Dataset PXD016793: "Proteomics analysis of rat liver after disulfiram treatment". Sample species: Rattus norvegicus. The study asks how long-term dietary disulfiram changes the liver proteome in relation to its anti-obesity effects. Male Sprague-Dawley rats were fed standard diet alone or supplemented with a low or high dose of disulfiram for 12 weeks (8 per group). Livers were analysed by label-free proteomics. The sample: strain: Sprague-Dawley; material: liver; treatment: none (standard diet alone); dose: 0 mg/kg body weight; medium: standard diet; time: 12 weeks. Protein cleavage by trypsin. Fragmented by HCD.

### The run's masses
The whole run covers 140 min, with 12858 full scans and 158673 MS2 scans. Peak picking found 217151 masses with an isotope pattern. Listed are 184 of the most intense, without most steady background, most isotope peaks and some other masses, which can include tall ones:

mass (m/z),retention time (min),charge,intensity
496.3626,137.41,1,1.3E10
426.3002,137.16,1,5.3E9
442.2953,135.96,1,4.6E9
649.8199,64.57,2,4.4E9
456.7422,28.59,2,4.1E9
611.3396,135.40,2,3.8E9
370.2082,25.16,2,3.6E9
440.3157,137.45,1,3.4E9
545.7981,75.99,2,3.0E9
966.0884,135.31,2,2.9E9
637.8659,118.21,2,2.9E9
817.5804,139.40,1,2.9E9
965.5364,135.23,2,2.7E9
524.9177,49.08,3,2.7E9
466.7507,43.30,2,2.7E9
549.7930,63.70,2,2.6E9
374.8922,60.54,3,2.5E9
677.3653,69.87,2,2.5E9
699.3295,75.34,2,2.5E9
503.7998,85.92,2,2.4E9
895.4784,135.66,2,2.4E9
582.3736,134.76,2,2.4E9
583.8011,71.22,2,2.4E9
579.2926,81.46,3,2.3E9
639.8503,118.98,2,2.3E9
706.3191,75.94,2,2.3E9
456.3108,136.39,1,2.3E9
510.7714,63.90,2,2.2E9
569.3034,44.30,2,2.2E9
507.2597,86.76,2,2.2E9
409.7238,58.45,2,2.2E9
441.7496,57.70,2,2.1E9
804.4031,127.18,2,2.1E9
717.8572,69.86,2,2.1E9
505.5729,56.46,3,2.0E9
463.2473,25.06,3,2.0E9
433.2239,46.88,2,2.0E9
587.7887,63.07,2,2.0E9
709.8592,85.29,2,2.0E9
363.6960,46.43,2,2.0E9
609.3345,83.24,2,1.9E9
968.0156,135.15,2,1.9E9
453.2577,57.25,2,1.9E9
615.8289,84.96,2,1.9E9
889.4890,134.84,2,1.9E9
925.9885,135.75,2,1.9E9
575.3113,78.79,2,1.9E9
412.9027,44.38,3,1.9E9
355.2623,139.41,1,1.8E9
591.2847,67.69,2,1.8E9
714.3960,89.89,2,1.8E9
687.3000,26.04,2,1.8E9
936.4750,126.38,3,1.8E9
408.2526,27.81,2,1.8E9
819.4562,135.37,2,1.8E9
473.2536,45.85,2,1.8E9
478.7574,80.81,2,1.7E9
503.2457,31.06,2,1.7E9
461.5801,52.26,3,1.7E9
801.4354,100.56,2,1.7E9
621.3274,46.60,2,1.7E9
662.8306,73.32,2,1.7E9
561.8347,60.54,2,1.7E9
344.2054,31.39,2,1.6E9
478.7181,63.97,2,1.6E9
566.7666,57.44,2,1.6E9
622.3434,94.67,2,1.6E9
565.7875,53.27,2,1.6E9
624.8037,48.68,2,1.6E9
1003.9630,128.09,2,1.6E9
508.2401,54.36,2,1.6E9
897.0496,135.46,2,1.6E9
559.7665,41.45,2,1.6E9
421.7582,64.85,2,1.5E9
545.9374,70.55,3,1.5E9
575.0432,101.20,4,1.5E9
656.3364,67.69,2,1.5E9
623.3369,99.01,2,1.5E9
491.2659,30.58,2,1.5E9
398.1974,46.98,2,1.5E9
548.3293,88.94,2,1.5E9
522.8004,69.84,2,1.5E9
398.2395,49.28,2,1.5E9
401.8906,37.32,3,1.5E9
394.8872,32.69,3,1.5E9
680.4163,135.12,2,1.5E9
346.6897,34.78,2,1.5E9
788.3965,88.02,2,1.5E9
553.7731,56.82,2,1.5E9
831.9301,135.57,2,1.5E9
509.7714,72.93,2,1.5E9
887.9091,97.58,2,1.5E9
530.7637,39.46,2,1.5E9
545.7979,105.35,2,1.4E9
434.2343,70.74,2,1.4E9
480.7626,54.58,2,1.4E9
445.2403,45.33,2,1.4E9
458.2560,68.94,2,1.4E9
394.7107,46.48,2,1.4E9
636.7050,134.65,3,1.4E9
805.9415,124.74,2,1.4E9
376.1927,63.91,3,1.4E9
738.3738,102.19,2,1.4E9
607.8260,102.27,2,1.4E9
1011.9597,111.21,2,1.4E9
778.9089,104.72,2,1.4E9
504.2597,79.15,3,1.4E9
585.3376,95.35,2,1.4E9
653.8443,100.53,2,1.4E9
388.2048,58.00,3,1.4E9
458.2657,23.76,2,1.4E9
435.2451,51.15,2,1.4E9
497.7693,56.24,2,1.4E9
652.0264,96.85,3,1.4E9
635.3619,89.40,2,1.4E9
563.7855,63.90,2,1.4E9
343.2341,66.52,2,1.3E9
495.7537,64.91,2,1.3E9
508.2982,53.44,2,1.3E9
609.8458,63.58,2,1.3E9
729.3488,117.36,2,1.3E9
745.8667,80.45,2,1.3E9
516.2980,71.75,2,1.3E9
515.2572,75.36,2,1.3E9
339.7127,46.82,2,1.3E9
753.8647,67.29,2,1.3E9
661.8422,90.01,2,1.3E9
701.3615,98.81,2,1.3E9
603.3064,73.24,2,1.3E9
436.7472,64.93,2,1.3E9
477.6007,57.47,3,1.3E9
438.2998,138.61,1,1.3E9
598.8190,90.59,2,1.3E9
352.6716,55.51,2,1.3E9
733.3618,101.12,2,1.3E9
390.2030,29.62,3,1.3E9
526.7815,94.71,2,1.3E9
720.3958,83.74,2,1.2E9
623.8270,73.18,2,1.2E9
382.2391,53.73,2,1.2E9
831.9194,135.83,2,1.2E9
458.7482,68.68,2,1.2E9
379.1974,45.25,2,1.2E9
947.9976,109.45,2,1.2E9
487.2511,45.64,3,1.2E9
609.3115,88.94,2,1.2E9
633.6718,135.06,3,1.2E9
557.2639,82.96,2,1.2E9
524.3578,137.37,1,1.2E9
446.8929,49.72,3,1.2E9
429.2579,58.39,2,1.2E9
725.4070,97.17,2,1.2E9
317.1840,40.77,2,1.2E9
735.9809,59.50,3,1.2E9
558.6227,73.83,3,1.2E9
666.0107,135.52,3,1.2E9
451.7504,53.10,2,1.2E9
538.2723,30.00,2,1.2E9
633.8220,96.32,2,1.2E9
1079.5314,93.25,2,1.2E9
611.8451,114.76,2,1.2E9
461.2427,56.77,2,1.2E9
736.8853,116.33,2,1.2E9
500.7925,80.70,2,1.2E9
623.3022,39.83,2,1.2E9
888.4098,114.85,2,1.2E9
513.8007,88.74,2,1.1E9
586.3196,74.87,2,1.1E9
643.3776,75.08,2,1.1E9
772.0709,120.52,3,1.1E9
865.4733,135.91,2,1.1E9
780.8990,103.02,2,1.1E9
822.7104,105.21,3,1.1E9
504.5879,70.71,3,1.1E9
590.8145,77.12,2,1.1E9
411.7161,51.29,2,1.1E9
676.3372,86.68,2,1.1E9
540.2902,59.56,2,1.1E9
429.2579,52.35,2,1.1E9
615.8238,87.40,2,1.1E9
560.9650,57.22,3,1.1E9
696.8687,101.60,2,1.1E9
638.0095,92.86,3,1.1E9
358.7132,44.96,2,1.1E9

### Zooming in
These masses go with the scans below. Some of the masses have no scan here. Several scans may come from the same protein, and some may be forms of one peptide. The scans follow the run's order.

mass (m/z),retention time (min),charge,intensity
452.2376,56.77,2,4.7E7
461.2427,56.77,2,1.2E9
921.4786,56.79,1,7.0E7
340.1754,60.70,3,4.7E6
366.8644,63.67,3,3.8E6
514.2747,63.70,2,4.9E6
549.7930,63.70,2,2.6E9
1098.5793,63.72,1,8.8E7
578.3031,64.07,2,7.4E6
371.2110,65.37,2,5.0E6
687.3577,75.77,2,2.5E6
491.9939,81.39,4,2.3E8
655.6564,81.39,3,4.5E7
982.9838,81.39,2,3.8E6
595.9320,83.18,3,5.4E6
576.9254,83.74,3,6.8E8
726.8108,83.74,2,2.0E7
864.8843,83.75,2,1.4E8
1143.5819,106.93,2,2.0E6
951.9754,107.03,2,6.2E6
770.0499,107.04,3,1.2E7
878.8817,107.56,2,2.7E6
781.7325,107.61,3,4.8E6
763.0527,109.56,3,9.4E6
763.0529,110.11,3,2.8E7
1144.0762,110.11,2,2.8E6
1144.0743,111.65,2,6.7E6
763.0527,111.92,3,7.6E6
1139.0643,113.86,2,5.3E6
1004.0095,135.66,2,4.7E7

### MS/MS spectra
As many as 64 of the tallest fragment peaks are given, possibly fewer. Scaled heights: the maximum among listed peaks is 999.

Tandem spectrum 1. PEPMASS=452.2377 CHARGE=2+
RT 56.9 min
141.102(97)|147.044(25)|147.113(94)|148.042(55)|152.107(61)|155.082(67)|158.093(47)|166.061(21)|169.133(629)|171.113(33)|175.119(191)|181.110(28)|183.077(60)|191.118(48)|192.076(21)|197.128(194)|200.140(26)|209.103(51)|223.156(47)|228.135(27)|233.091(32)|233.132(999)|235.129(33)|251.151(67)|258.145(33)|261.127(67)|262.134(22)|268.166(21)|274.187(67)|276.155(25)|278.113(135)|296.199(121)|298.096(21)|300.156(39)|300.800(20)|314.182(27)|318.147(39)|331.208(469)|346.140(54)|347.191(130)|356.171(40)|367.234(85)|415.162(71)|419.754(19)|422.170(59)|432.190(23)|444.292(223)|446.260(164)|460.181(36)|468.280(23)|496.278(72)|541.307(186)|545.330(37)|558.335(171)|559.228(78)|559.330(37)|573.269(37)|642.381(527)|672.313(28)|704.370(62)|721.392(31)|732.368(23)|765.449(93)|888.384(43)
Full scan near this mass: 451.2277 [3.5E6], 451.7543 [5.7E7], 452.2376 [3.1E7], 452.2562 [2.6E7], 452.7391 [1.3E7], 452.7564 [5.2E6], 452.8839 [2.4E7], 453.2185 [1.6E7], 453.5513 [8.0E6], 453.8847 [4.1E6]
Proposed sequence: [Glu->pyro-Glu]-EAYNLGVR, 0.75
Assignments: 155.082 (a2); 158.093 (y1-NH3); 175.119 (y1); 183.077 (b2); 274.187 (y2); 314.182 (y3-NH3); 318.147 (a3); 331.208 (y3); 346.140 (b3); 432.190 (a4); 444.292 (y4); 460.181 (b4); 541.307 (y5-NH3); 558.335 (y5); 573.269 (b5); 704.370 (y6-NH3); 721.392 (y6)

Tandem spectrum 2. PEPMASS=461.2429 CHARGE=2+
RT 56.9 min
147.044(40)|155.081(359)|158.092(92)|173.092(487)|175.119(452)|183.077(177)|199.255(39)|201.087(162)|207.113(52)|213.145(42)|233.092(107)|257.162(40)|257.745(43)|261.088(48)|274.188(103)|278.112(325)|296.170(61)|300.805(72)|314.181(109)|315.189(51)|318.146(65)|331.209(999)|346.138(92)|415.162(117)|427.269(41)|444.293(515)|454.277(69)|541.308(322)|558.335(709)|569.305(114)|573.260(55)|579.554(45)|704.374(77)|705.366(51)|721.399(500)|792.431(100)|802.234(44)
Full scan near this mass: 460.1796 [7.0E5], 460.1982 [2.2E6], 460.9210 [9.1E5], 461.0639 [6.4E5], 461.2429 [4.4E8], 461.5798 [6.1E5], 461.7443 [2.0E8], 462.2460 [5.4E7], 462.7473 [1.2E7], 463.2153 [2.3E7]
Proposed sequence: EAYNLGVR, 0.99
Assignments: 158.092 (y1-NH3); 173.092 (a2); 175.119 (y1); 183.077 (b2-H2O); 201.087 (b2); 257.162 (y2-NH3); 274.188 (y2); 278.112 (int. YN); 314.181 (y3-NH3); 331.209 (y3); 346.138 (b3-H2O); 427.269 (y4-NH3); 444.293 (y4); 541.308 (y5-NH3); 558.335 (y5); 704.374 (y6-NH3); 721.399 (y6); 792.431 (y7)

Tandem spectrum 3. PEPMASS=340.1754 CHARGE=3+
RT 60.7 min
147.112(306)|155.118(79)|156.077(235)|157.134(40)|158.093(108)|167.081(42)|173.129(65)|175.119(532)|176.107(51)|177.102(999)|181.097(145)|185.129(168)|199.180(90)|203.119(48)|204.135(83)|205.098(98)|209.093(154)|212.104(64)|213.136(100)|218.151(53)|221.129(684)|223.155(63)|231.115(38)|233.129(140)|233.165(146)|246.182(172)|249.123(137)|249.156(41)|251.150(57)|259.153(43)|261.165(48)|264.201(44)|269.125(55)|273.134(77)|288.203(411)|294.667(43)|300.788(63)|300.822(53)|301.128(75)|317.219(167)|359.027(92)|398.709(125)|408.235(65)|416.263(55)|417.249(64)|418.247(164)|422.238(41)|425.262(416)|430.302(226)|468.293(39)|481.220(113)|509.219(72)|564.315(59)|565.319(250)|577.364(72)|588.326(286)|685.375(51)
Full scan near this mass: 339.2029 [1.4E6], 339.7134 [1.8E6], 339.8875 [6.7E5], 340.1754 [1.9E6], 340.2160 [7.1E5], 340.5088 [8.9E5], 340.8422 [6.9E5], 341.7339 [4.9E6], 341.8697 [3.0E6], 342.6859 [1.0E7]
Proposed sequence: GFEPYHIR, 0.99
Assignments: 158.093 (y1-NH3); 175.119 (y1); 177.102 (a2); 205.098 (b2); 213.136 (y3++); 288.203 (y2); 294.667 (y4++); 398.709 (y6-H2O++); 408.235 (y3-NH3); 425.262 (y3); 588.326 (y4); 685.375 (y5)

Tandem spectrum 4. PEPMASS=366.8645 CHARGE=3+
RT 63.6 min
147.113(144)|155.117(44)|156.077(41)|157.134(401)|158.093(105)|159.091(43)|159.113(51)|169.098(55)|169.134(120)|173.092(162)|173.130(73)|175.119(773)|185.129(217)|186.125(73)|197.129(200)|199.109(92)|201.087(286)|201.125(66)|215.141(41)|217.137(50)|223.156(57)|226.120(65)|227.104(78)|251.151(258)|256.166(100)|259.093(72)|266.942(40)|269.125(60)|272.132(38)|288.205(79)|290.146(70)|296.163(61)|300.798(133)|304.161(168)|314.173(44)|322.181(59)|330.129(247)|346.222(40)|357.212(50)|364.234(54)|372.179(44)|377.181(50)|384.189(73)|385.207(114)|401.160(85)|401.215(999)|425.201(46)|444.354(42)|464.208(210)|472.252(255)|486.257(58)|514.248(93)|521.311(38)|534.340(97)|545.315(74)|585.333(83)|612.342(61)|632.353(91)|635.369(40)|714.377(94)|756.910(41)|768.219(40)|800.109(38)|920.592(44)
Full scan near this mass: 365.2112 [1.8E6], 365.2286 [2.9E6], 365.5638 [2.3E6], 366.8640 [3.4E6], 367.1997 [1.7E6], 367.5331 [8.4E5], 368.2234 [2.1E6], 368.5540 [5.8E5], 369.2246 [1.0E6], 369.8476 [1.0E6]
Proposed sequence: AIAEELAPER, 0.99
Assignments: 157.134 (a2); 158.093 (y1-NH3); 169.098 (int. AP); 173.092 (int. AE-CO); 175.119 (y1); 185.129 (b2); 199.109 (int. PE-CO); 201.087 (int. AE); 227.104 (int. PE); 256.166 (b3); 259.093 (int. EE); 296.163 (int. IAE-H2O); 304.161 (y2); 314.173 (int. IAE); 330.129 (int. AEE); 357.212 (a4); 372.179 (int. EEL); 384.189 (y3-NH3); 385.207 (b4); 401.215 (y3); 472.252 (y4); 486.257 (a5); 514.248 (b5); 585.333 (y5); 714.377 (y6)

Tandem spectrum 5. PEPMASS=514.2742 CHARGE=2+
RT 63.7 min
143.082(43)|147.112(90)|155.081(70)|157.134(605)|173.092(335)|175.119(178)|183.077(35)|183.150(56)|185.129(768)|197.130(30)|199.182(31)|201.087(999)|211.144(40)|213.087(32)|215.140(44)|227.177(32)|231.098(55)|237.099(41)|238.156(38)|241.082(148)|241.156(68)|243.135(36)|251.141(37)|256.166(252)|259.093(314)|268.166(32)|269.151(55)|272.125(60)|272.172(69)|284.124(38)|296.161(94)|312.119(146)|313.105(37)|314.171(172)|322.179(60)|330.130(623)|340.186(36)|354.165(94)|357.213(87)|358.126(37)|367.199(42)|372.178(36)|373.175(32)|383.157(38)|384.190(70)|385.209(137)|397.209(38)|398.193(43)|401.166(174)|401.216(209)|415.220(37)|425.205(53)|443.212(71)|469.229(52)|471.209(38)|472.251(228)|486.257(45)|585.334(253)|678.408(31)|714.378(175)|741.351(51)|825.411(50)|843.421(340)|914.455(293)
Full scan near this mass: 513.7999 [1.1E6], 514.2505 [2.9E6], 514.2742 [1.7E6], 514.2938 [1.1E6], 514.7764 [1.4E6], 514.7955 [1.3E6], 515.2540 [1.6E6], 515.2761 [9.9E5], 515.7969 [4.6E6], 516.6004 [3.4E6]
Against scan 4, the neutral mass is about 71.04 Da lighter. The two peak together, so the shorter may have broken off the longer in the ion source. Shared peaks include that scan's y1, y3, y4, y5 and y6. Shifted by that mass: scan 4's b3 to 185.129 (b2 here), b4 to 314.171 (b3 here), b5 to 443.212 (b4 here).
Proposed sequence: IAEELAPER, 0.99
Assignments: 157.134 (a2); 173.092 (int. AE-CO); 175.119 (y1); 183.077 (int. AE-H2O); 185.129 (b2); 201.087 (int. AE); 215.140 (int. EL-CO); 231.098 (int. EE-CO); 241.082 (int. EE-H2O); 243.135 (int. EL); 259.093 (int. EE); 296.161 (b3-H2O); 312.119 (int. AEE-H2O); 314.171 (b3); 330.130 (int. AEE); 354.165 (int. EEL-H2O); 372.178 (int. EEL); 384.190 (y3-NH3); 401.216 (y3); 415.220 (a4); 425.205 (b4-H2O); 443.212 (b4); 472.251 (y4); 585.334 (y5); 714.378 (y6); 825.411 (y7-H2O); 843.421 (y7); 914.455 (y8)

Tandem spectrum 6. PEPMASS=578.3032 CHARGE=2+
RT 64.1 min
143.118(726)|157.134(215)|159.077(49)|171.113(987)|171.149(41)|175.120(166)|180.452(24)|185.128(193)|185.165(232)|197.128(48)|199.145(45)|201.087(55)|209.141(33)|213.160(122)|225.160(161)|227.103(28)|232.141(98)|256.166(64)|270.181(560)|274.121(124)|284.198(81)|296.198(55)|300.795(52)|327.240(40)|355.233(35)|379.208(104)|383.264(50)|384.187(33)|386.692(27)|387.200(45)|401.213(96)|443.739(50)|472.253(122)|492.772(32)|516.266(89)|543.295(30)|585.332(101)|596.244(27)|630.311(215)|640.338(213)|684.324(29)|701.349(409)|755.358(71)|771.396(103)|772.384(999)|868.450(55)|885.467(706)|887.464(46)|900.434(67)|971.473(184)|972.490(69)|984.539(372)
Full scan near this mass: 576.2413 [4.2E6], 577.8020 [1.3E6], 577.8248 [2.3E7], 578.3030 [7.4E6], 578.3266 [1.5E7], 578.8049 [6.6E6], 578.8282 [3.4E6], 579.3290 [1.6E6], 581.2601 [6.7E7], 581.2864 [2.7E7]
Relative to scan 4, this peptide measures about 57.02 Da heavier. Recurring here: that scan's b2, b3, y1, y3, y4 and y5. Moved by the same mass: that scan's y6 to 771.396.
Proposed sequence: AIAEE[Carbamidomethyl]LAPER, 0.70
Assignments: 157.134 (a2); 175.120 (y1); 185.128 (b2); 256.166 (b3); 384.187 (y3-NH3); 401.213 (y3); 472.253 (y4); 585.332 (y5); 771.396 (y6); 900.434 (y7); 971.473 (y8)

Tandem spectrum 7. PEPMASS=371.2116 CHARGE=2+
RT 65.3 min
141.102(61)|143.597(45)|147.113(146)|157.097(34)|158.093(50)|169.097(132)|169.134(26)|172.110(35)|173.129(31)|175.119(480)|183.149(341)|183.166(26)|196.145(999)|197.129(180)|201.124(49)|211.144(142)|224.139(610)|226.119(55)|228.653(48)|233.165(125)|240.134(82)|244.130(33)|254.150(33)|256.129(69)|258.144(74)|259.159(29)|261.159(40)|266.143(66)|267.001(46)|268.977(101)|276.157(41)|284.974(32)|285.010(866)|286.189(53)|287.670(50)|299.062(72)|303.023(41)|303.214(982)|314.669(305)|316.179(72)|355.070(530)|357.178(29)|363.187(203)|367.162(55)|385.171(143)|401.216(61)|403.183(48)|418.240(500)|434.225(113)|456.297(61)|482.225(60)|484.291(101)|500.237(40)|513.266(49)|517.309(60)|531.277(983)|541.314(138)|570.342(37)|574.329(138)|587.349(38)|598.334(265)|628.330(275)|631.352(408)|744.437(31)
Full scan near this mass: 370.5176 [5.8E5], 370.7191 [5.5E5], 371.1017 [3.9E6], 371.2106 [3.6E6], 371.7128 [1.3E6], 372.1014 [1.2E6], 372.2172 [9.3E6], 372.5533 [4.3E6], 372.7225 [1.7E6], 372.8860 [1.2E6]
Proposed sequence: LPPASEK, 0.95
Assignments: 147.113 (y1); 183.149 (a2); 211.144 (b2); 256.129 (int. PAS); 258.144 (y2-H2O); 266.143 (y5++); 276.157 (y2); 314.669 (y6++); 363.187 (y3); 385.171 (int. PASE); 434.225 (y4); 482.225 (int. PPASE); 513.266 (y5-H2O); 531.277 (y5); 628.330 (y6)

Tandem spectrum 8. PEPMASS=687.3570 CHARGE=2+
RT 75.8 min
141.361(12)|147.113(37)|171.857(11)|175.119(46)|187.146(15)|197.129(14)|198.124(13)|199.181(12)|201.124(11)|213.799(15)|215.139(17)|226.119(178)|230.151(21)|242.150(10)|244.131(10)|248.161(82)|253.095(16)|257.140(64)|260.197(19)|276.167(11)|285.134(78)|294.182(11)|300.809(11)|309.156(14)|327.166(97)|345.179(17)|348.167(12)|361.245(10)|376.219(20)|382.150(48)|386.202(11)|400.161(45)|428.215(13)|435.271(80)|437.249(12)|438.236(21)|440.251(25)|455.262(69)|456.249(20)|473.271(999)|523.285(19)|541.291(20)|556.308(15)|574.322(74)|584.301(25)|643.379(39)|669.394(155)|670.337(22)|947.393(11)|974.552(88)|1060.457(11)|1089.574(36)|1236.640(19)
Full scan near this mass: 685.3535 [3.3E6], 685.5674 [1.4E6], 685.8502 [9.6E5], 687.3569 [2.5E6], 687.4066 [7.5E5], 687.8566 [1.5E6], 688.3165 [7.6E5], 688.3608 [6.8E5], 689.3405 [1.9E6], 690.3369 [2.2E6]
Proposed sequence: HFDPSTSLQTIK, 0.99
Assignments: 147.113 (y1); 257.140 (a2); 260.197 (y2); 285.134 (b2); 361.245 (y3); 382.150 (b3-H2O); 400.161 (b3); 974.552 (y9); 1089.574 (y10); 1236.640 (y11)

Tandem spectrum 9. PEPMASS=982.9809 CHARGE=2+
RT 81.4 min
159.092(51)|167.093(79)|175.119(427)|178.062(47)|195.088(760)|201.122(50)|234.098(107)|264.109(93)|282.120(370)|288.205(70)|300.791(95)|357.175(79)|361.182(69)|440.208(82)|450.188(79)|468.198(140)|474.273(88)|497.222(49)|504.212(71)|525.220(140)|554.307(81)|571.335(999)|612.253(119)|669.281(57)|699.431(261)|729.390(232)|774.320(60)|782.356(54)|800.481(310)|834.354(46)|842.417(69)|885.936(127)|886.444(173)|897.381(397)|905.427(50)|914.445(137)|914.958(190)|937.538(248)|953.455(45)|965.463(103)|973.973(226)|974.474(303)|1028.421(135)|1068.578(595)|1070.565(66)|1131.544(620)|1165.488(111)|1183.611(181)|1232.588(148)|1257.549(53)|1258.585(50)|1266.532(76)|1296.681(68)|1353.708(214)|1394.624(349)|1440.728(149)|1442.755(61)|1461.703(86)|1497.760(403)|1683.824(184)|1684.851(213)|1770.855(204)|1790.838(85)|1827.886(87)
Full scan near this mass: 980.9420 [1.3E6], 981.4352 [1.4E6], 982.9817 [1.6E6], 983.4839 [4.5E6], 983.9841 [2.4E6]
Proposed sequence: HGSWGSGLDMHTKPWIR, 0.99
Assignments: 159.092 (imm W); 167.093 (a2); 175.119 (y1); 195.088 (b2); 264.109 (b3-H2O); 282.120 (b3); 288.205 (y2); 450.188 (b4-H2O); 468.198 (b4); 497.222 (a5); 525.220 (b5); 554.307 (y4-NH3); 571.335 (y4); 612.253 (b6); 669.281 (b7); 699.431 (y5); 782.356 (b8); 800.481 (y6); 842.417 (y14++); 885.936 (y15++); 886.444 (y15++ iso1); 897.381 (b9); 914.445 (y16++); 937.538 (y7); 973.973 (p-H2O++); 974.474 (p-NH3++); 1028.421 (b10); 1068.578 (y8); 1165.488 (b11); 1183.611 (y9); 1266.532 (b12); 1296.681 (y10); 1353.708 (y11); 1394.624 (b13); 1440.728 (y12); 1497.760 (y13); 1683.824 (y14); 1770.855 (y15); 1790.838 (b16); 1827.886 (y16)

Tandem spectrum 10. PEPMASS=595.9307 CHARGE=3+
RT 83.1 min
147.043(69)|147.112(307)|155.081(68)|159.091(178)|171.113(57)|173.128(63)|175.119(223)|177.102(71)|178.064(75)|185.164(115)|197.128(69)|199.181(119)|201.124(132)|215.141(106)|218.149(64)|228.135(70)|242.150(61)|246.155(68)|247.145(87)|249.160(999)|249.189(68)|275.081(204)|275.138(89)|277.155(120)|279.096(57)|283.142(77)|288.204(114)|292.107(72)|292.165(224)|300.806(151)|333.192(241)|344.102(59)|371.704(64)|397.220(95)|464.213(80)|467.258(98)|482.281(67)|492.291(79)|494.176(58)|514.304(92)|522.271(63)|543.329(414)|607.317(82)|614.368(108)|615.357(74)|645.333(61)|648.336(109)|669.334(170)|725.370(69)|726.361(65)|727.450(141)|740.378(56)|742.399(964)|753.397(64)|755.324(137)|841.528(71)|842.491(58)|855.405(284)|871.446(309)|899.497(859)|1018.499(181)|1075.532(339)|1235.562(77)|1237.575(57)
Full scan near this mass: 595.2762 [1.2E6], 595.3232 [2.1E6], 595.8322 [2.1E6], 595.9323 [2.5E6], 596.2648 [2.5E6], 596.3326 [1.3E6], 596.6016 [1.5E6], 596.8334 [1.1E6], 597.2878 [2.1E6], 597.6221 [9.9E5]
Proposed sequence: YIGGC[Carbamidomethyl]C[Carbamidomethyl]GFEPYH[Carbamidomethyl]IR, 0.90
Assignments: 175.119 (y1); 228.135 (int. IGG); 249.160 (a2); 275.081 (int. GGC[Carbamidomethyl]); 277.155 (b2); 288.204 (y2); 371.704 (y5++); 482.281 (y3); 725.370 (y5-NH3); 742.399 (y5); 755.324 (y12++); 871.446 (y6); 1075.532 (y8); 1235.562 (y9)

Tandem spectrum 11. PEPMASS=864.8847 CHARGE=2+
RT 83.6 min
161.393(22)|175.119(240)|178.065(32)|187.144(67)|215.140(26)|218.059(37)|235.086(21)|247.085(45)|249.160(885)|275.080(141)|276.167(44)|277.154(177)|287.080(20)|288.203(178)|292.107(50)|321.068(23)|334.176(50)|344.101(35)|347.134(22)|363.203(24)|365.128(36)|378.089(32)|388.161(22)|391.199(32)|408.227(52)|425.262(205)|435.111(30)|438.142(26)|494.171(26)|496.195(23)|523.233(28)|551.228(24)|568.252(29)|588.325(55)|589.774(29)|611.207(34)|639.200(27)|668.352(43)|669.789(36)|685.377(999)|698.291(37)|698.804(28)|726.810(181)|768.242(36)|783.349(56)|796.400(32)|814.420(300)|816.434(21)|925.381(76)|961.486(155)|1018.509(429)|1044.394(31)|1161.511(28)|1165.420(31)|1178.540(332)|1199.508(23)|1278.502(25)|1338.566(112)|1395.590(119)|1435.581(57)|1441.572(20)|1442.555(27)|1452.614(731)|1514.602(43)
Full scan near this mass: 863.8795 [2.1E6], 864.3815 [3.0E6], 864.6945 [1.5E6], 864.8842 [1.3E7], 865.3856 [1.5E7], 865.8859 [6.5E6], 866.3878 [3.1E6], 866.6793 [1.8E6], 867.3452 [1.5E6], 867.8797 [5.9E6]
Against scan 10, the neutral mass is about 57.02 Da lighter. Shared peaks include that scan's b2, y1 and y2. Shifted by that mass: that scan's y3 to 425.262, y5 to 685.377, y6 to 814.420, y8 to 1018.509, y9 to 1178.540.
Proposed sequence: YIGGC[Carbamidomethyl]C[Carbamidomethyl]GFEPYHIR, 0.99
Assignments: 175.119 (y1); 218.059 (int. GC[Carbamidomethyl]); 249.160 (a2); 275.080 (int. GGC[Carbamidomethyl]); 277.154 (b2); 288.203 (y2); 321.068 (int. C[Carbamidomethyl]C[Carbamidomethyl]); 334.176 (b3); 363.203 (a4); 365.128 (int. C[Carbamidomethyl]GF); 378.089 (int. GC[Carbamidomethyl]C[Carbamidomethyl]); 388.161 (int. IGGC[Carbamidomethyl]); 391.199 (b4); 425.262 (y3); 435.111 (int. GGC[Carbamidomethyl]C[Carbamidomethyl]); 494.171 (int. C[Carbamidomethyl]GFE); 523.233 (a5); 551.228 (b5); 588.325 (y4); 589.774 (y9++); 668.352 (y5-NH3); 669.789 (y10++); 685.377 (y5); 726.810 (y12++); 783.349 (y13++); 814.420 (y6); 961.486 (y7); 1018.509 (y8); 1044.394 (b9); 1161.511 (y9-NH3); 1178.540 (y9); 1338.566 (y10); 1395.590 (y11); 1435.581 (y12-NH3); 1441.572 (b12); 1452.614 (y12)

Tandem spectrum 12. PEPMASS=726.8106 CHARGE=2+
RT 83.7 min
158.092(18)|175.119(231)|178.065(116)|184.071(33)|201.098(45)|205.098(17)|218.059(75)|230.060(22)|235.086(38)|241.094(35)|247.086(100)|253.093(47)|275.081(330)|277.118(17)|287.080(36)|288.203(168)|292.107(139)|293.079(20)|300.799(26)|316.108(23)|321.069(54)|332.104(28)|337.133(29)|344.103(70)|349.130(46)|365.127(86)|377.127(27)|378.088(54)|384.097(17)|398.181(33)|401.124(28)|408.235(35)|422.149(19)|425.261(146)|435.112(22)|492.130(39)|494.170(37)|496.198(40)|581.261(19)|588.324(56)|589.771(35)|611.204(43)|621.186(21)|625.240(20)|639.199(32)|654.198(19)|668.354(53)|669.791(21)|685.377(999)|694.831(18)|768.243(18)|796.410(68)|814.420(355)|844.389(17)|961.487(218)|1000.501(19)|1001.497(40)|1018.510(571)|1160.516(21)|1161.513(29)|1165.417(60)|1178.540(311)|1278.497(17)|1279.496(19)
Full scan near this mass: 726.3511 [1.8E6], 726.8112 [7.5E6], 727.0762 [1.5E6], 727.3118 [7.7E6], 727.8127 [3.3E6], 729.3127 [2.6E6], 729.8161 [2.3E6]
Against scan 11, the neutral mass is about 276.15 Da lighter. The two peak together, so the shorter may have broken off the longer in the ion source. The peaks in common include scan 11's y4, y5, y6, y7, y8, y9, y9++ and y10++. Shifted by that mass: that scan's b5 to 275.081 (b3 here), b9 to 768.243 (b7 here), b12 to 1165.417 (b10 here).
Proposed sequence: GGC[Carbamidomethyl]C[Carbamidomethyl]GFEPYHIR, 0.99
Assignments: 158.092 (y1-NH3); 175.119 (y1); 205.098 (int. GF); 218.059 (int. GC[Carbamidomethyl]); 247.086 (a3); 275.081 (b3); 277.118 (int. FE); 288.203 (y2); 321.069 (int. C[Carbamidomethyl]C[Carbamidomethyl]); 365.127 (int. C[Carbamidomethyl]GF); 378.088 (int. GC[Carbamidomethyl]C[Carbamidomethyl]); 398.181 (int. PYH); 408.235 (y3-NH3); 425.261 (y3); 435.112 (b4); 492.130 (b5); 494.170 (int. C[Carbamidomethyl]GFE); 581.261 (y9-NH3++); 588.324 (y4); 589.771 (y9++); 611.204 (a6); 621.186 (b6-H2O); 639.199 (b6); 668.354 (y5-NH3); 669.791 (y10++); 685.377 (y5); 768.243 (b7); 796.410 (y6-H2O); 814.420 (y6); 961.487 (y7); 1000.501 (y8-H2O); 1018.510 (y8); 1161.513 (y9-NH3); 1165.417 (b10); 1178.540 (y9); 1278.497 (b11); 1279.496 (b11 iso1)

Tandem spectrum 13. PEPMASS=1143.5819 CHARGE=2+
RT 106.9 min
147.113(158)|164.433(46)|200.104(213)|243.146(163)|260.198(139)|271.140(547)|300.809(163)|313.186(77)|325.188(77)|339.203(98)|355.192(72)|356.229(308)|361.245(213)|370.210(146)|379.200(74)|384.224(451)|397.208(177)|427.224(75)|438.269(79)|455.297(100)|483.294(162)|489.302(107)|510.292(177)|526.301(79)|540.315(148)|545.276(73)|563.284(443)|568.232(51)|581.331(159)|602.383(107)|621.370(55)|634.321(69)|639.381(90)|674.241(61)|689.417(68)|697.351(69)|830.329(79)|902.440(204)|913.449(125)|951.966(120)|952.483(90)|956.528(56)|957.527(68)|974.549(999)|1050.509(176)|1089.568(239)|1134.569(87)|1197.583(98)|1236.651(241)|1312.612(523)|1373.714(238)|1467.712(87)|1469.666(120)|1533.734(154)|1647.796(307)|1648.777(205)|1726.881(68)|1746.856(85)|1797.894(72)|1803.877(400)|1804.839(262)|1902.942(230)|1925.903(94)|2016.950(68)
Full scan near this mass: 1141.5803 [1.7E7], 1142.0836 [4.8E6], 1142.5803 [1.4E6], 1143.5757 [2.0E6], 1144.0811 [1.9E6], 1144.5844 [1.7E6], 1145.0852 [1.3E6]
Against scan 8, the neutral mass is about 912.45 Da heavier. The peaks in common include that scan's y1, y2, y3, y9, y10 and y11. Moved by the same mass: that scan's b2 to 1197.583 (b12 here), b3 to 1312.612 (b13 here).
Proposed sequence: AGAAIVGVNC[Carbamidomethyl]HFDPSTSLQTIK, 0.99
Assignments: 147.113 (y1); 200.104 (b3); 243.146 (a4); 260.198 (y2); 271.140 (b4); 313.186 (int. GAAI); 356.229 (a5); 361.245 (y3); 370.210 (int. VGVN); 384.224 (b5); 455.297 (a6); 483.294 (b6); 489.302 (y4); 540.315 (b7); 602.383 (y5); 621.370 (b8-H2O); 639.381 (b8); 689.417 (y6); 902.440 (y16++); 913.449 (b10); 951.966 (y17++); 956.528 (y9-H2O); 957.527 (y9-NH3); 974.549 (y9); 1050.509 (b11); 1089.568 (y10); 1134.569 (p-H2O++); 1197.583 (b12); 1236.651 (y11); 1312.612 (b13); 1373.714 (y12); 1533.734 (y13); 1647.796 (y14); 1746.856 (y15); 1803.877 (y16); 1902.942 (y17); 1925.903 (b19)

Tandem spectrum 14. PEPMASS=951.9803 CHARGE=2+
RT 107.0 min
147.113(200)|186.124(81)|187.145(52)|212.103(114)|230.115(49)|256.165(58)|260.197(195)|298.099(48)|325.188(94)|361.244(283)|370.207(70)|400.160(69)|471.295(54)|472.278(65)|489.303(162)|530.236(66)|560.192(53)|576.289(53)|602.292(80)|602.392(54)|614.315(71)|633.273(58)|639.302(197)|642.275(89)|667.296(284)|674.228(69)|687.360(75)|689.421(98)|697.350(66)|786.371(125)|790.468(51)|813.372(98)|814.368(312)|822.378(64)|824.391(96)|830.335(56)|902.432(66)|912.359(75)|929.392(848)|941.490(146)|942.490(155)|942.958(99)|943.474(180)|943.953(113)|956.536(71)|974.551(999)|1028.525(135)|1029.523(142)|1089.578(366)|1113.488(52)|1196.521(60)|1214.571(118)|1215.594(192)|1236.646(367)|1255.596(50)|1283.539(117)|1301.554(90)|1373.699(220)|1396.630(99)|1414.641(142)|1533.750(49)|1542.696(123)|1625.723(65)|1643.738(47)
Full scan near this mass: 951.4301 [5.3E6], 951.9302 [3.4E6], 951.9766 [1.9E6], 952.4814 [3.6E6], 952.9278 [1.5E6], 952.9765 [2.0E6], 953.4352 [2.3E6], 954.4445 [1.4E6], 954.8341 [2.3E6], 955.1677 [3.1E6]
Against scan 13, this peptide measures about 383.20 Da lighter. Shared peaks include scan 13's y5, y6, y9, y10, y11, y12, y13 and y16++. Moved by the same mass: that scan's b10 to 530.236 (b5 here), b11 to 667.296 (b6 here), b12 to 814.368 (b7 here), b13 to 929.392 (b8 here), b19 to 1542.696 (b14 here).
Proposed sequence: VGVNC[Carbamidomethyl]HFDPSTSLQTIK, 0.90
Assignments: 147.113 (y1); 212.103 (int. QT-H2O); 230.115 (int. QT); 256.165 (b3); 260.197 (y2); 298.099 (int. C[Carbamidomethyl]H); 361.244 (y3); 370.207 (b4); 400.160 (int. HFD); 471.295 (y4-H2O); 472.278 (y4-NH3); 489.303 (y4); 530.236 (b5); 560.192 (int. C[Carbamidomethyl]HFD); 602.392 (y5); 614.315 (int. PSTSLQ); 639.302 (a6); 642.275 (b12-H2O++); 667.296 (b6); 687.360 (y12++); 689.421 (y6); 786.371 (a7); 790.468 (y7); 813.372 (b15-H2O++); 814.368 (b7); 822.378 (b15++); 824.391 (y14++); 902.432 (y16++); 912.359 (b8-NH3); 929.392 (b8); 942.958 (p-H2O++); 956.536 (y9-H2O); 974.551 (y9); 1089.578 (y10); 1113.488 (b10); 1196.521 (b11-H2O); 1236.646 (y11); 1283.539 (b12-H2O); 1301.554 (b12); 1373.699 (y12); 1396.630 (b13-H2O); 1414.641 (b13); 1533.750 (y13); 1542.696 (b14); 1625.723 (b15-H2O); 1643.738 (b15)

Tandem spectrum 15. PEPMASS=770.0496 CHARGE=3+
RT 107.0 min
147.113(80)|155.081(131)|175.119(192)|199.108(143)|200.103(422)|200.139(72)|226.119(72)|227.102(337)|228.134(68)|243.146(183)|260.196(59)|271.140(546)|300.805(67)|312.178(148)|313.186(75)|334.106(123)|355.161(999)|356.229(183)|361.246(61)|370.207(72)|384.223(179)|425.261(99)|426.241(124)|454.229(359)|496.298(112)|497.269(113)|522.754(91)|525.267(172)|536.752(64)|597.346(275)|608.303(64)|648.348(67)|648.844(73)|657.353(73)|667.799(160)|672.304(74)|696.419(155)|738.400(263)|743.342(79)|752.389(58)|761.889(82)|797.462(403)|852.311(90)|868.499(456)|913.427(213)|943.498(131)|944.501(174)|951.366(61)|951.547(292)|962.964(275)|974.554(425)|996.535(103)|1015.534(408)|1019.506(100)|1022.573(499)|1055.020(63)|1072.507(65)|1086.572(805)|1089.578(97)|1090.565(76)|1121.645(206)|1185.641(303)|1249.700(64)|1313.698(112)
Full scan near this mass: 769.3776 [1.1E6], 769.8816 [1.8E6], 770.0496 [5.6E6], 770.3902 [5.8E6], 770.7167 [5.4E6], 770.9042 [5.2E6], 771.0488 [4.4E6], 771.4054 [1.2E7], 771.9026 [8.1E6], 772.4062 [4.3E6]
Proposed sequence: unidentified

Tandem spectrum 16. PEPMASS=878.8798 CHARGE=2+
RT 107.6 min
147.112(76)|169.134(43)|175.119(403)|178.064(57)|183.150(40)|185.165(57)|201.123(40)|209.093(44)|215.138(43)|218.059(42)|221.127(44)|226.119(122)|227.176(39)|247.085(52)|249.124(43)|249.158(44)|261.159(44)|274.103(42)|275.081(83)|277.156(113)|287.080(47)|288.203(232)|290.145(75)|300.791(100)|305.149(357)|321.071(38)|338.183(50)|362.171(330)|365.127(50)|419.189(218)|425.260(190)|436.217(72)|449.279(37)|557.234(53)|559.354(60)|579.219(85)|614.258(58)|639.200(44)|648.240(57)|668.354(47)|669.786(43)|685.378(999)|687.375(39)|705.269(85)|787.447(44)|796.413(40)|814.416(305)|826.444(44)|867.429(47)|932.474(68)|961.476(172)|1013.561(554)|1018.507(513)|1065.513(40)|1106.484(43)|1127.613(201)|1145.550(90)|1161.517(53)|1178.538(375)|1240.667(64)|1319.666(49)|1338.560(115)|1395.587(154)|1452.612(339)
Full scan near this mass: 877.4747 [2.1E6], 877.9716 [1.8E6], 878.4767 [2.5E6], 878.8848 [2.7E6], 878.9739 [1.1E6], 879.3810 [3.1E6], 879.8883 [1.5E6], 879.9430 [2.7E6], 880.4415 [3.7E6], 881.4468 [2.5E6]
Relative to scan 11, the neutral mass is about 27.99 Da heavier. The peaks in common include scan 11's y6, y7, y8, y9, y10, y10++, y11 and y12. Shifted by that mass: scan 11's b2 to 305.149, b3 to 362.171, b4 to 419.189, b5 to 579.219.
Proposed sequence: [Formyl]-YIGGC[Carbamidomethyl]C[Carbamidomethyl]GFEPYHIR, 0.90
Assignments: 175.119 (y1); 218.059 (int. GC[Carbamidomethyl]); 275.081 (int. GGC[Carbamidomethyl]); 277.156 (a2); 288.203 (y2); 305.149 (b2); 362.171 (b3); 365.127 (int. C[Carbamidomethyl]GF); 419.189 (b4); 425.260 (y3); 579.219 (b5); 668.354 (y5-NH3); 669.786 (y10++); 685.378 (y5); 796.413 (y6-H2O); 814.416 (y6); 961.476 (y7); 1018.507 (y8); 1161.517 (y9-NH3); 1178.538 (y9); 1338.560 (y10); 1395.587 (y11); 1452.612 (y12)

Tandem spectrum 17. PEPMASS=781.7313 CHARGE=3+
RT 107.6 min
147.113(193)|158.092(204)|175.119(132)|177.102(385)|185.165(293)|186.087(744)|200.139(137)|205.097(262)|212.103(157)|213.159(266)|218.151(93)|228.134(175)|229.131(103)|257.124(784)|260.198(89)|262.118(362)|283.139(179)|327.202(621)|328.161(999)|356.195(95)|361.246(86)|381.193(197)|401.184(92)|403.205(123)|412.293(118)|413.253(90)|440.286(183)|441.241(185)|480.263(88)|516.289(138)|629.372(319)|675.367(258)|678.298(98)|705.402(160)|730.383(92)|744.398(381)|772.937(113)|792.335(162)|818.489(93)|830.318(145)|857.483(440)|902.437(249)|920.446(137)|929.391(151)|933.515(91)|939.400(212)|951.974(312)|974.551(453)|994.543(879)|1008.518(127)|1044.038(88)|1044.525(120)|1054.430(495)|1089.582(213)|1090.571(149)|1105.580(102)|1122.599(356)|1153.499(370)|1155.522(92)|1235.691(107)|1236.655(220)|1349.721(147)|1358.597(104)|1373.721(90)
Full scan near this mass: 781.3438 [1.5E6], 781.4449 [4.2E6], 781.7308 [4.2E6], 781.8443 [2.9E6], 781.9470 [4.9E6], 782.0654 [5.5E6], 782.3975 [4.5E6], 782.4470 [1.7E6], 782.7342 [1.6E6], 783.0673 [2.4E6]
Compared with scan 13, this peptide measures about 57.02 Da heavier. The peaks in common include that scan's y2, y3, y9, y10, y11, y12, y16++ and y17++. Moved by the same mass: that scan's b3 to 257.124, b4 to 328.161, b5 to 441.241.
Proposed sequence: [Carbamidomethyl]-AGAAIVGVNC[Carbamidomethyl]HFDPSTSLQTIK, 0.70
Assignments: 147.113 (y1); 158.092 (a2); 186.087 (b2); 229.131 (a3); 257.124 (b3); 260.198 (y2); 328.161 (b4); 361.246 (y3); 413.253 (a5); 441.241 (b5); 902.437 (y16++); 951.974 (y17++); 974.551 (y9); 1008.518 (y18++); 1044.038 (y19++); 1089.582 (y10); 1236.655 (y11); 1373.721 (y12)

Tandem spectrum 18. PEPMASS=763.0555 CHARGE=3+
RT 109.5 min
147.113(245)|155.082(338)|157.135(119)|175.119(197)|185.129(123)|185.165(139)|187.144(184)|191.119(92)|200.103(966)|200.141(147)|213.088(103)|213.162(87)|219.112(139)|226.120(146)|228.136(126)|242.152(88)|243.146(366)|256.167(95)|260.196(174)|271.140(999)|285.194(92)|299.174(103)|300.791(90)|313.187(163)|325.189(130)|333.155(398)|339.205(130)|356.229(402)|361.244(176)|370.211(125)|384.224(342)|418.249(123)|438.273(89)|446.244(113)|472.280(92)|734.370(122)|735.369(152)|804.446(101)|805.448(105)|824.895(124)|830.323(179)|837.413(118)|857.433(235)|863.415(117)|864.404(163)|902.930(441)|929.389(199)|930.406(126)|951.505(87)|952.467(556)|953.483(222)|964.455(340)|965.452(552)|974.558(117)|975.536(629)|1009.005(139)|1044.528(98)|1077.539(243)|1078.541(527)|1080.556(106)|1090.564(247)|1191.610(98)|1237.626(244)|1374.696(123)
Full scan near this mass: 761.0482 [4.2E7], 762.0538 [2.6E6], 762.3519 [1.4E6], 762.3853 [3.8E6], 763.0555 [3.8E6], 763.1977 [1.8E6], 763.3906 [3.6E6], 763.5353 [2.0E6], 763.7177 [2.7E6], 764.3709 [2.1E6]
Relative to scan 13, this peptide measures about 1.00 Da heavier. Recurring here: scan 13's b3, b4, b5, y1, y2 and y3. Moved by the same mass, divided by the ion's charge: that scan's y9 to 975.536, y10 to 1090.564, y11 to 1237.626, y12 to 1374.696, y16++ to 902.930.
Proposed sequence: AGAAIVGVNC[Carbamidomethyl]HFDPSTSLQ[Deamidated]TIK, 0.95
Assignments: 147.113 (y1); 157.135 (int. AI-CO); 185.129 (int. AI); 185.165 (int. IV-CO); 200.103 (b3); 213.088 (int. DP); 213.162 (int. IV); 243.146 (a4); 256.167 (int. AAI); 260.196 (y2); 271.140 (b4); 313.187 (int. GAAI); 356.229 (a5); 361.244 (y3); 370.211 (int. VGVN); 384.224 (b5); 472.280 (y4-H2O); 824.895 (y14++); 902.930 (y16++); 952.467 (y17++); 975.536 (y9); 1009.005 (y18++); 1044.528 (y19++); 1090.564 (y10); 1237.626 (y11); 1374.696 (y12)

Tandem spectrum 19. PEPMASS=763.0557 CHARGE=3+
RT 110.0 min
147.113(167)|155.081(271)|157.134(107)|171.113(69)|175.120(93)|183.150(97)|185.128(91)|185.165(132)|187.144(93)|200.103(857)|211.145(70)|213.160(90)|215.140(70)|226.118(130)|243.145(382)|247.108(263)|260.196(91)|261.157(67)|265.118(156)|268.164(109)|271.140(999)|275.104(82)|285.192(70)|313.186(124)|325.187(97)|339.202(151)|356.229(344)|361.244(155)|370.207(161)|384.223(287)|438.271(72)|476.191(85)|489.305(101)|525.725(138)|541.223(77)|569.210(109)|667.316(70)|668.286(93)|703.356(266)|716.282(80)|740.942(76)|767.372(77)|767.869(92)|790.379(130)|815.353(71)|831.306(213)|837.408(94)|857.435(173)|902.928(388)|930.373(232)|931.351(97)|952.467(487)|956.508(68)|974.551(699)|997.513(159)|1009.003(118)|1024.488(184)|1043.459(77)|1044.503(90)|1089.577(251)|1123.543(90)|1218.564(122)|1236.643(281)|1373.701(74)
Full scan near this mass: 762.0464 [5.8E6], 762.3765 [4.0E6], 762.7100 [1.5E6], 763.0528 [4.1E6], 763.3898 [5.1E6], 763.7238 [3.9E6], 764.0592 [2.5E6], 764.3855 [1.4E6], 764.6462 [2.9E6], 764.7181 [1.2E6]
Same precursor as scan 18. A modification may sit on another residue here, which would move the fragments between the two sites. The peaks in common include scan 18's b4, b5, y1, y2, y3, y16++, y17++ and y18++.
Proposed sequence: AGAAIVGVN[Deamidated]C[Carbamidomethyl]HFDPSTSLQTIK, 0.95
Assignments: 147.113 (y1); 157.134 (int. AI-CO); 185.128 (int. AI); 185.165 (int. IV-CO); 187.144 (int. TI-CO); 200.103 (b3); 213.160 (int. IV); 215.140 (int. TI); 243.145 (a4); 260.196 (y2); 271.140 (b4); 313.186 (int. GAAI); 356.229 (a5); 361.244 (y3); 384.223 (b5); 489.305 (y4); 767.372 (y13++); 767.869 (y13++ iso1); 902.928 (y16++); 952.467 (y17++); 974.551 (y9); 1009.003 (y18++); 1089.577 (y10); 1236.643 (y11); 1373.701 (y12)

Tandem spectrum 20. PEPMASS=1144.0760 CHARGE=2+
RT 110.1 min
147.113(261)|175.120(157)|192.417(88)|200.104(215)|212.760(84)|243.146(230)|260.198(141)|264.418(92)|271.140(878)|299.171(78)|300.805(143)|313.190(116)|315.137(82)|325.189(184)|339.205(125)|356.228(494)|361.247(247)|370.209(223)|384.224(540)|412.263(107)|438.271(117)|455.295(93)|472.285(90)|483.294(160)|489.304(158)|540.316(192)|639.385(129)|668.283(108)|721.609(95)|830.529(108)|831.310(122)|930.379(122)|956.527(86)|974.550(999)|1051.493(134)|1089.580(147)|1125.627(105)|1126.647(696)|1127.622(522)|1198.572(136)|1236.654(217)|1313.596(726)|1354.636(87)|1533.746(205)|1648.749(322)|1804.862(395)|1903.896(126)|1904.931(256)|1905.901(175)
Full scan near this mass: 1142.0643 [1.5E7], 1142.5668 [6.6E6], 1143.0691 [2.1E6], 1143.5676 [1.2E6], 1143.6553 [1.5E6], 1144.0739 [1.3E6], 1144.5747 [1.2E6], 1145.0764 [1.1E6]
Same neutral mass as scan 18, at another charge. A modification may sit on another residue here, which would move the fragments between the two sites. Recurring here: that scan's b3, b4, b5, y1, y2 and y3.
Proposed sequence: AGAAIVGVN[Deamidated]C[Carbamidomethyl]HFDPSTSLQTIK, 0.99
Assignments: 147.113 (y1); 200.104 (b3); 243.146 (a4); 260.198 (y2); 271.140 (b4); 313.190 (int. GAAI); 356.228 (a5); 361.247 (y3); 384.224 (b5); 455.295 (a6); 472.285 (y4-NH3); 483.294 (b6); 489.304 (y4); 540.316 (b7); 639.385 (b8); 974.550 (y9); 1051.493 (b11); 1089.580 (y10); 1198.572 (b12); 1236.654 (y11); 1313.596 (b13); 1533.746 (y13); 1648.749 (y14); 1804.862 (y16)

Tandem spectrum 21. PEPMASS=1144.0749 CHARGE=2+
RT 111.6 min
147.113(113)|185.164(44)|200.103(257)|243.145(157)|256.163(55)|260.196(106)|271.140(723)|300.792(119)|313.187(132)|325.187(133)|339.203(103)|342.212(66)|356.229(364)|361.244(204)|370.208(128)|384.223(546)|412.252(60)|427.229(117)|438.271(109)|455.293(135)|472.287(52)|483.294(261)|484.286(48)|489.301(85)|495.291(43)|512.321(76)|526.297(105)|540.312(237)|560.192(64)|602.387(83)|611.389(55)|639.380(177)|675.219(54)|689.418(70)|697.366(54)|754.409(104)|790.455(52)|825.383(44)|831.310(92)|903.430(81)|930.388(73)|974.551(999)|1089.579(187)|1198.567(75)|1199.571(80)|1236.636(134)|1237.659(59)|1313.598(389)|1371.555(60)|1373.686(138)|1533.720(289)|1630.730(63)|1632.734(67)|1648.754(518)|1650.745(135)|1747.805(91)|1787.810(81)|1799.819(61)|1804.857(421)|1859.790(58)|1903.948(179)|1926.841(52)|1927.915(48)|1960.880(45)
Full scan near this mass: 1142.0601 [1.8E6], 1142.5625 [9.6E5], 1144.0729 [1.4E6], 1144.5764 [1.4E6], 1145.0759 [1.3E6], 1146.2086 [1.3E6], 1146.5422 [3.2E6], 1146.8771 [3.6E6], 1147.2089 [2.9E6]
The same precursor as scan 20. The peaks in common include that scan's y3, y4, y9, y10, y11, y13, y14 and y16.
Proposed sequence: AGAAIVGVN[Deamidated]C[Carbamidomethyl]HFDPSTSLQTIK, 0.99
Assignments: 147.113 (y1); 200.103 (b3); 243.145 (a4); 256.163 (int. AAI); 260.196 (y2); 271.140 (b4); 313.187 (int. GAAI); 356.229 (a5); 361.244 (y3); 384.223 (b5); 483.294 (b6); 489.301 (y4); 512.321 (a7); 540.312 (b7); 560.192 (int. N[Deamidated]C[Carbamidomethyl]HF); 602.387 (y5); 611.389 (a8); 639.380 (b8); 689.418 (y6); 754.409 (b9); 790.455 (y7); 974.551 (y9); 1089.579 (y10); 1198.567 (b12); 1199.571 (b12 iso1); 1236.636 (y11); 1313.598 (b13); 1373.686 (y12); 1533.720 (y13); 1630.730 (y14-H2O); 1648.754 (y14); 1747.805 (y15); 1787.810 (y16-NH3); 1804.857 (y16)

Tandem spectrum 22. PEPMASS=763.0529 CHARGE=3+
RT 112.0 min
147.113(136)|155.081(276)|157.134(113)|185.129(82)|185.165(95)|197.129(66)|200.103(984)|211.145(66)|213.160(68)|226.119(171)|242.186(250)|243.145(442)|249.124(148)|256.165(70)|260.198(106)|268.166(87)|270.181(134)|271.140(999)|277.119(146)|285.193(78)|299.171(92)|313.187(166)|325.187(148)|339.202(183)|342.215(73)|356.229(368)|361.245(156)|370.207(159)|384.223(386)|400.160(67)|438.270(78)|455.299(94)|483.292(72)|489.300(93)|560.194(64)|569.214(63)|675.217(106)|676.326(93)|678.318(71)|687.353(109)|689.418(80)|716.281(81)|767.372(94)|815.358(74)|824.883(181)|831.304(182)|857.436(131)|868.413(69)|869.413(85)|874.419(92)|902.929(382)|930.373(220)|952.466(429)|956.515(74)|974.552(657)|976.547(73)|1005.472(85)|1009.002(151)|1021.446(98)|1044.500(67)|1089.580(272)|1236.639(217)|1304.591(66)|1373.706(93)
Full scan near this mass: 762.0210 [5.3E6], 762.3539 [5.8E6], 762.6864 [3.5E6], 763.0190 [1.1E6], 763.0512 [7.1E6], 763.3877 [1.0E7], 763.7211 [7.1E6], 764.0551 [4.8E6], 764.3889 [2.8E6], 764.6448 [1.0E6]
The same neutral mass as scan 20, in a different charge state, but 2 min later. The peaks in common include that scan's b6, y1, y2, y3, y4, y9, y10 and y11.
Proposed sequence: AGAAIVGVN[Deamidated]C[Carbamidomethyl]HFDPSTSLQTIK, 0.99
Assignments: 147.113 (y1); 157.134 (int. AI-CO); 185.129 (int. AI); 185.165 (int. IV-CO); 200.103 (b3); 213.160 (int. IV); 242.186 (y2-H2O); 243.145 (a4); 256.165 (int. AAI); 260.198 (y2); 270.181 (int. IVG); 271.140 (b4); 313.187 (int. GAAI); 356.229 (a5); 361.245 (y3); 384.223 (b5); 400.160 (int. HFD); 455.299 (a6); 483.292 (b6); 489.300 (y4); 560.194 (int. N[Deamidated]C[Carbamidomethyl]HF); 687.353 (y12++); 689.418 (y6); 767.372 (y13++); 824.883 (y14++); 874.419 (y15++); 902.929 (y16++); 952.466 (y17++); 974.552 (y9); 1005.472 (b20-H2O++); 1009.002 (y18++); 1089.580 (y10); 1236.639 (y11); 1373.706 (y12)

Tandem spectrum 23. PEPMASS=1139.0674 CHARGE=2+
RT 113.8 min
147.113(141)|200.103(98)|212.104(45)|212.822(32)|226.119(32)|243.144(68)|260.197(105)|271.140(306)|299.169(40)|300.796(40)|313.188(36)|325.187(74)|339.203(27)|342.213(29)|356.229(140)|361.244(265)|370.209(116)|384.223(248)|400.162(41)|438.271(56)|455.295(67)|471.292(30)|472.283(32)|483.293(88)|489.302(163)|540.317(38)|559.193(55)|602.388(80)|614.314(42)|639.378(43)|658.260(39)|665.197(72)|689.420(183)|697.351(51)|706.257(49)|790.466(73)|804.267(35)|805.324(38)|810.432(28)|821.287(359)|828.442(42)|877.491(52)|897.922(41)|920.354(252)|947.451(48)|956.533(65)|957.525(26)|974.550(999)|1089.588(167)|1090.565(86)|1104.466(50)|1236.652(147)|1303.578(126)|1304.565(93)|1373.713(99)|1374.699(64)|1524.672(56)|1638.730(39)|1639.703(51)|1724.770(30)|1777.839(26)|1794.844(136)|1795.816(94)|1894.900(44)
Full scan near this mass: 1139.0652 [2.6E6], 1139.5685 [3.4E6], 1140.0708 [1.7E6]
Relative to scan 13, the neutral mass is about 9.03 Da lighter. The peaks in common include that scan's y3, y4, y5, y6, y9, y10, y11 and y12. Moved by the same mass, divided by the ion's charge: scan 13's b13 to 1303.578, y16 to 1794.844, y16++ to 897.922, y17++ to 947.451.
Proposed sequence: AGAAIVGVNC[Trioxidation]HFDPSTSLQTIK, 0.90
Assignments: 147.113 (y1); 200.103 (b3); 243.144 (a4); 260.197 (y2); 271.140 (b4); 313.188 (int. GAAI); 356.229 (a5); 361.244 (y3); 370.209 (int. VGVN); 384.223 (b5); 400.162 (int. HFD); 455.295 (a6); 471.292 (y4-H2O); 472.283 (y4-NH3); 483.293 (b6); 489.302 (y4); 540.317 (b7); 602.388 (y5); 614.314 (int. PSTSLQ); 639.378 (b8); 689.420 (y6); 790.466 (y7); 877.491 (y8); 897.922 (y16++); 947.451 (y17++); 956.533 (y9-H2O); 957.525 (y9-NH3); 974.550 (y9); 1089.588 (y10); 1236.652 (y11); 1303.578 (b13); 1373.713 (y12); 1638.730 (y14); 1794.844 (y16)

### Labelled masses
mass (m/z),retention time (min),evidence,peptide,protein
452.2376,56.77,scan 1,[Glu->pyro-Glu]-EAYNLGVR (uncertain),"Bhmt (or a close relative), if the peptide is right"
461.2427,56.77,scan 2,EAYNLGVR,Bhmt (or a close relative)
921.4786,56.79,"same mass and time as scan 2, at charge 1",EAYNLGVR,Bhmt (or a close relative)
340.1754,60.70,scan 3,GFEPYHIR,Bhmt (or a close relative)
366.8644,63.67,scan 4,AIAEELAPER,Bhmt (or a close relative)
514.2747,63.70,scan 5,IAEELAPER,Bhmt (or a close relative)
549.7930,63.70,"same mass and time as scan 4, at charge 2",AIAEELAPER,Bhmt (or a close relative)
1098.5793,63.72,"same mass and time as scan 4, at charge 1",AIAEELAPER,Bhmt (or a close relative)
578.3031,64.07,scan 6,AIAEE[Carbamidomethyl]LAPER (uncertain),"Bhmt (or a close relative), if the peptide is right"
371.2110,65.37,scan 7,LPPASEK,Bhmt (or a close relative)
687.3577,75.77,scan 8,HFDPSTSLQTIK,Bhmt
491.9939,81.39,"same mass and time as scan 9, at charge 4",HGSWGSGLDMHTKPWIR,Bhmt
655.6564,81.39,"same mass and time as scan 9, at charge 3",HGSWGSGLDMHTKPWIR,Bhmt
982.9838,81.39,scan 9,HGSWGSGLDMHTKPWIR,Bhmt
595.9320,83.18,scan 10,YIGGC[Carbamidomethyl]C[Carbamidomethyl]GFEPYH[Carbamidomethyl]IR,Bhmt (or a close relative)
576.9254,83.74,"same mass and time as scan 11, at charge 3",YIGGC[Carbamidomethyl]C[Carbamidomethyl]GFEPYHIR,Bhmt (or a close relative)
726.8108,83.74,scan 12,GGC[Carbamidomethyl]C[Carbamidomethyl]GFEPYHIR,Bhmt (or a close relative)
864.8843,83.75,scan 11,YIGGC[Carbamidomethyl]C[Carbamidomethyl]GFEPYHIR,Bhmt (or a close relative)
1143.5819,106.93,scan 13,AGAAIVGVNC[Carbamidomethyl]HFDPSTSLQTIK,Bhmt
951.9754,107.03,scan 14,VGVNC[Carbamidomethyl]HFDPSTSLQTIK,Bhmt
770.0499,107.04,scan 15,unknown,-
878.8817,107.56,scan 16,[Formyl]-YIGGC[Carbamidomethyl]C[Carbamidomethyl]GFEPYHIR,Bhmt (or a close relative)
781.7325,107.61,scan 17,[Carbamidomethyl]-AGAAIVGVNC[Carbamidomethyl]HFDPSTSLQTIK (uncertain),"Bhmt, if the peptide is right"
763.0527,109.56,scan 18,AGAAIVGVNC[Carbamidomethyl]HFDPSTSLQ[Deamidated]TIK,Bhmt
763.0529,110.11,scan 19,AGAAIVGVN[Deamidated]C[Carbamidomethyl]HFDPSTSLQTIK,Bhmt
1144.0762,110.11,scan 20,AGAAIVGVN[Deamidated]C[Carbamidomethyl]HFDPSTSLQTIK,Bhmt
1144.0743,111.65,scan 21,AGAAIVGVN[Deamidated]C[Carbamidomethyl]HFDPSTSLQTIK,Bhmt
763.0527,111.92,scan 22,AGAAIVGVN[Deamidated]C[Carbamidomethyl]HFDPSTSLQTIK,Bhmt
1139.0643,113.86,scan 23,AGAAIVGVNC[Trioxidation]HFDPSTSLQTIK,Bhmt
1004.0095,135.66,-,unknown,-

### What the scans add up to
- Scans 2, 3, 4, 5, 7, 8, 9, 10, 11, 12, 13, 14, 16, 18, 19, 20, 21, 22 and 23: 11 peptides of Betaine--homocysteine S-methyltransferase 1 (Bhmt, O09171). These scans cover residues 208-229, 287-318 and 321-344 of its 407 residues. 7 of the peptides could also come from a close relative. Scans 1, 6 and 17 may belong here too.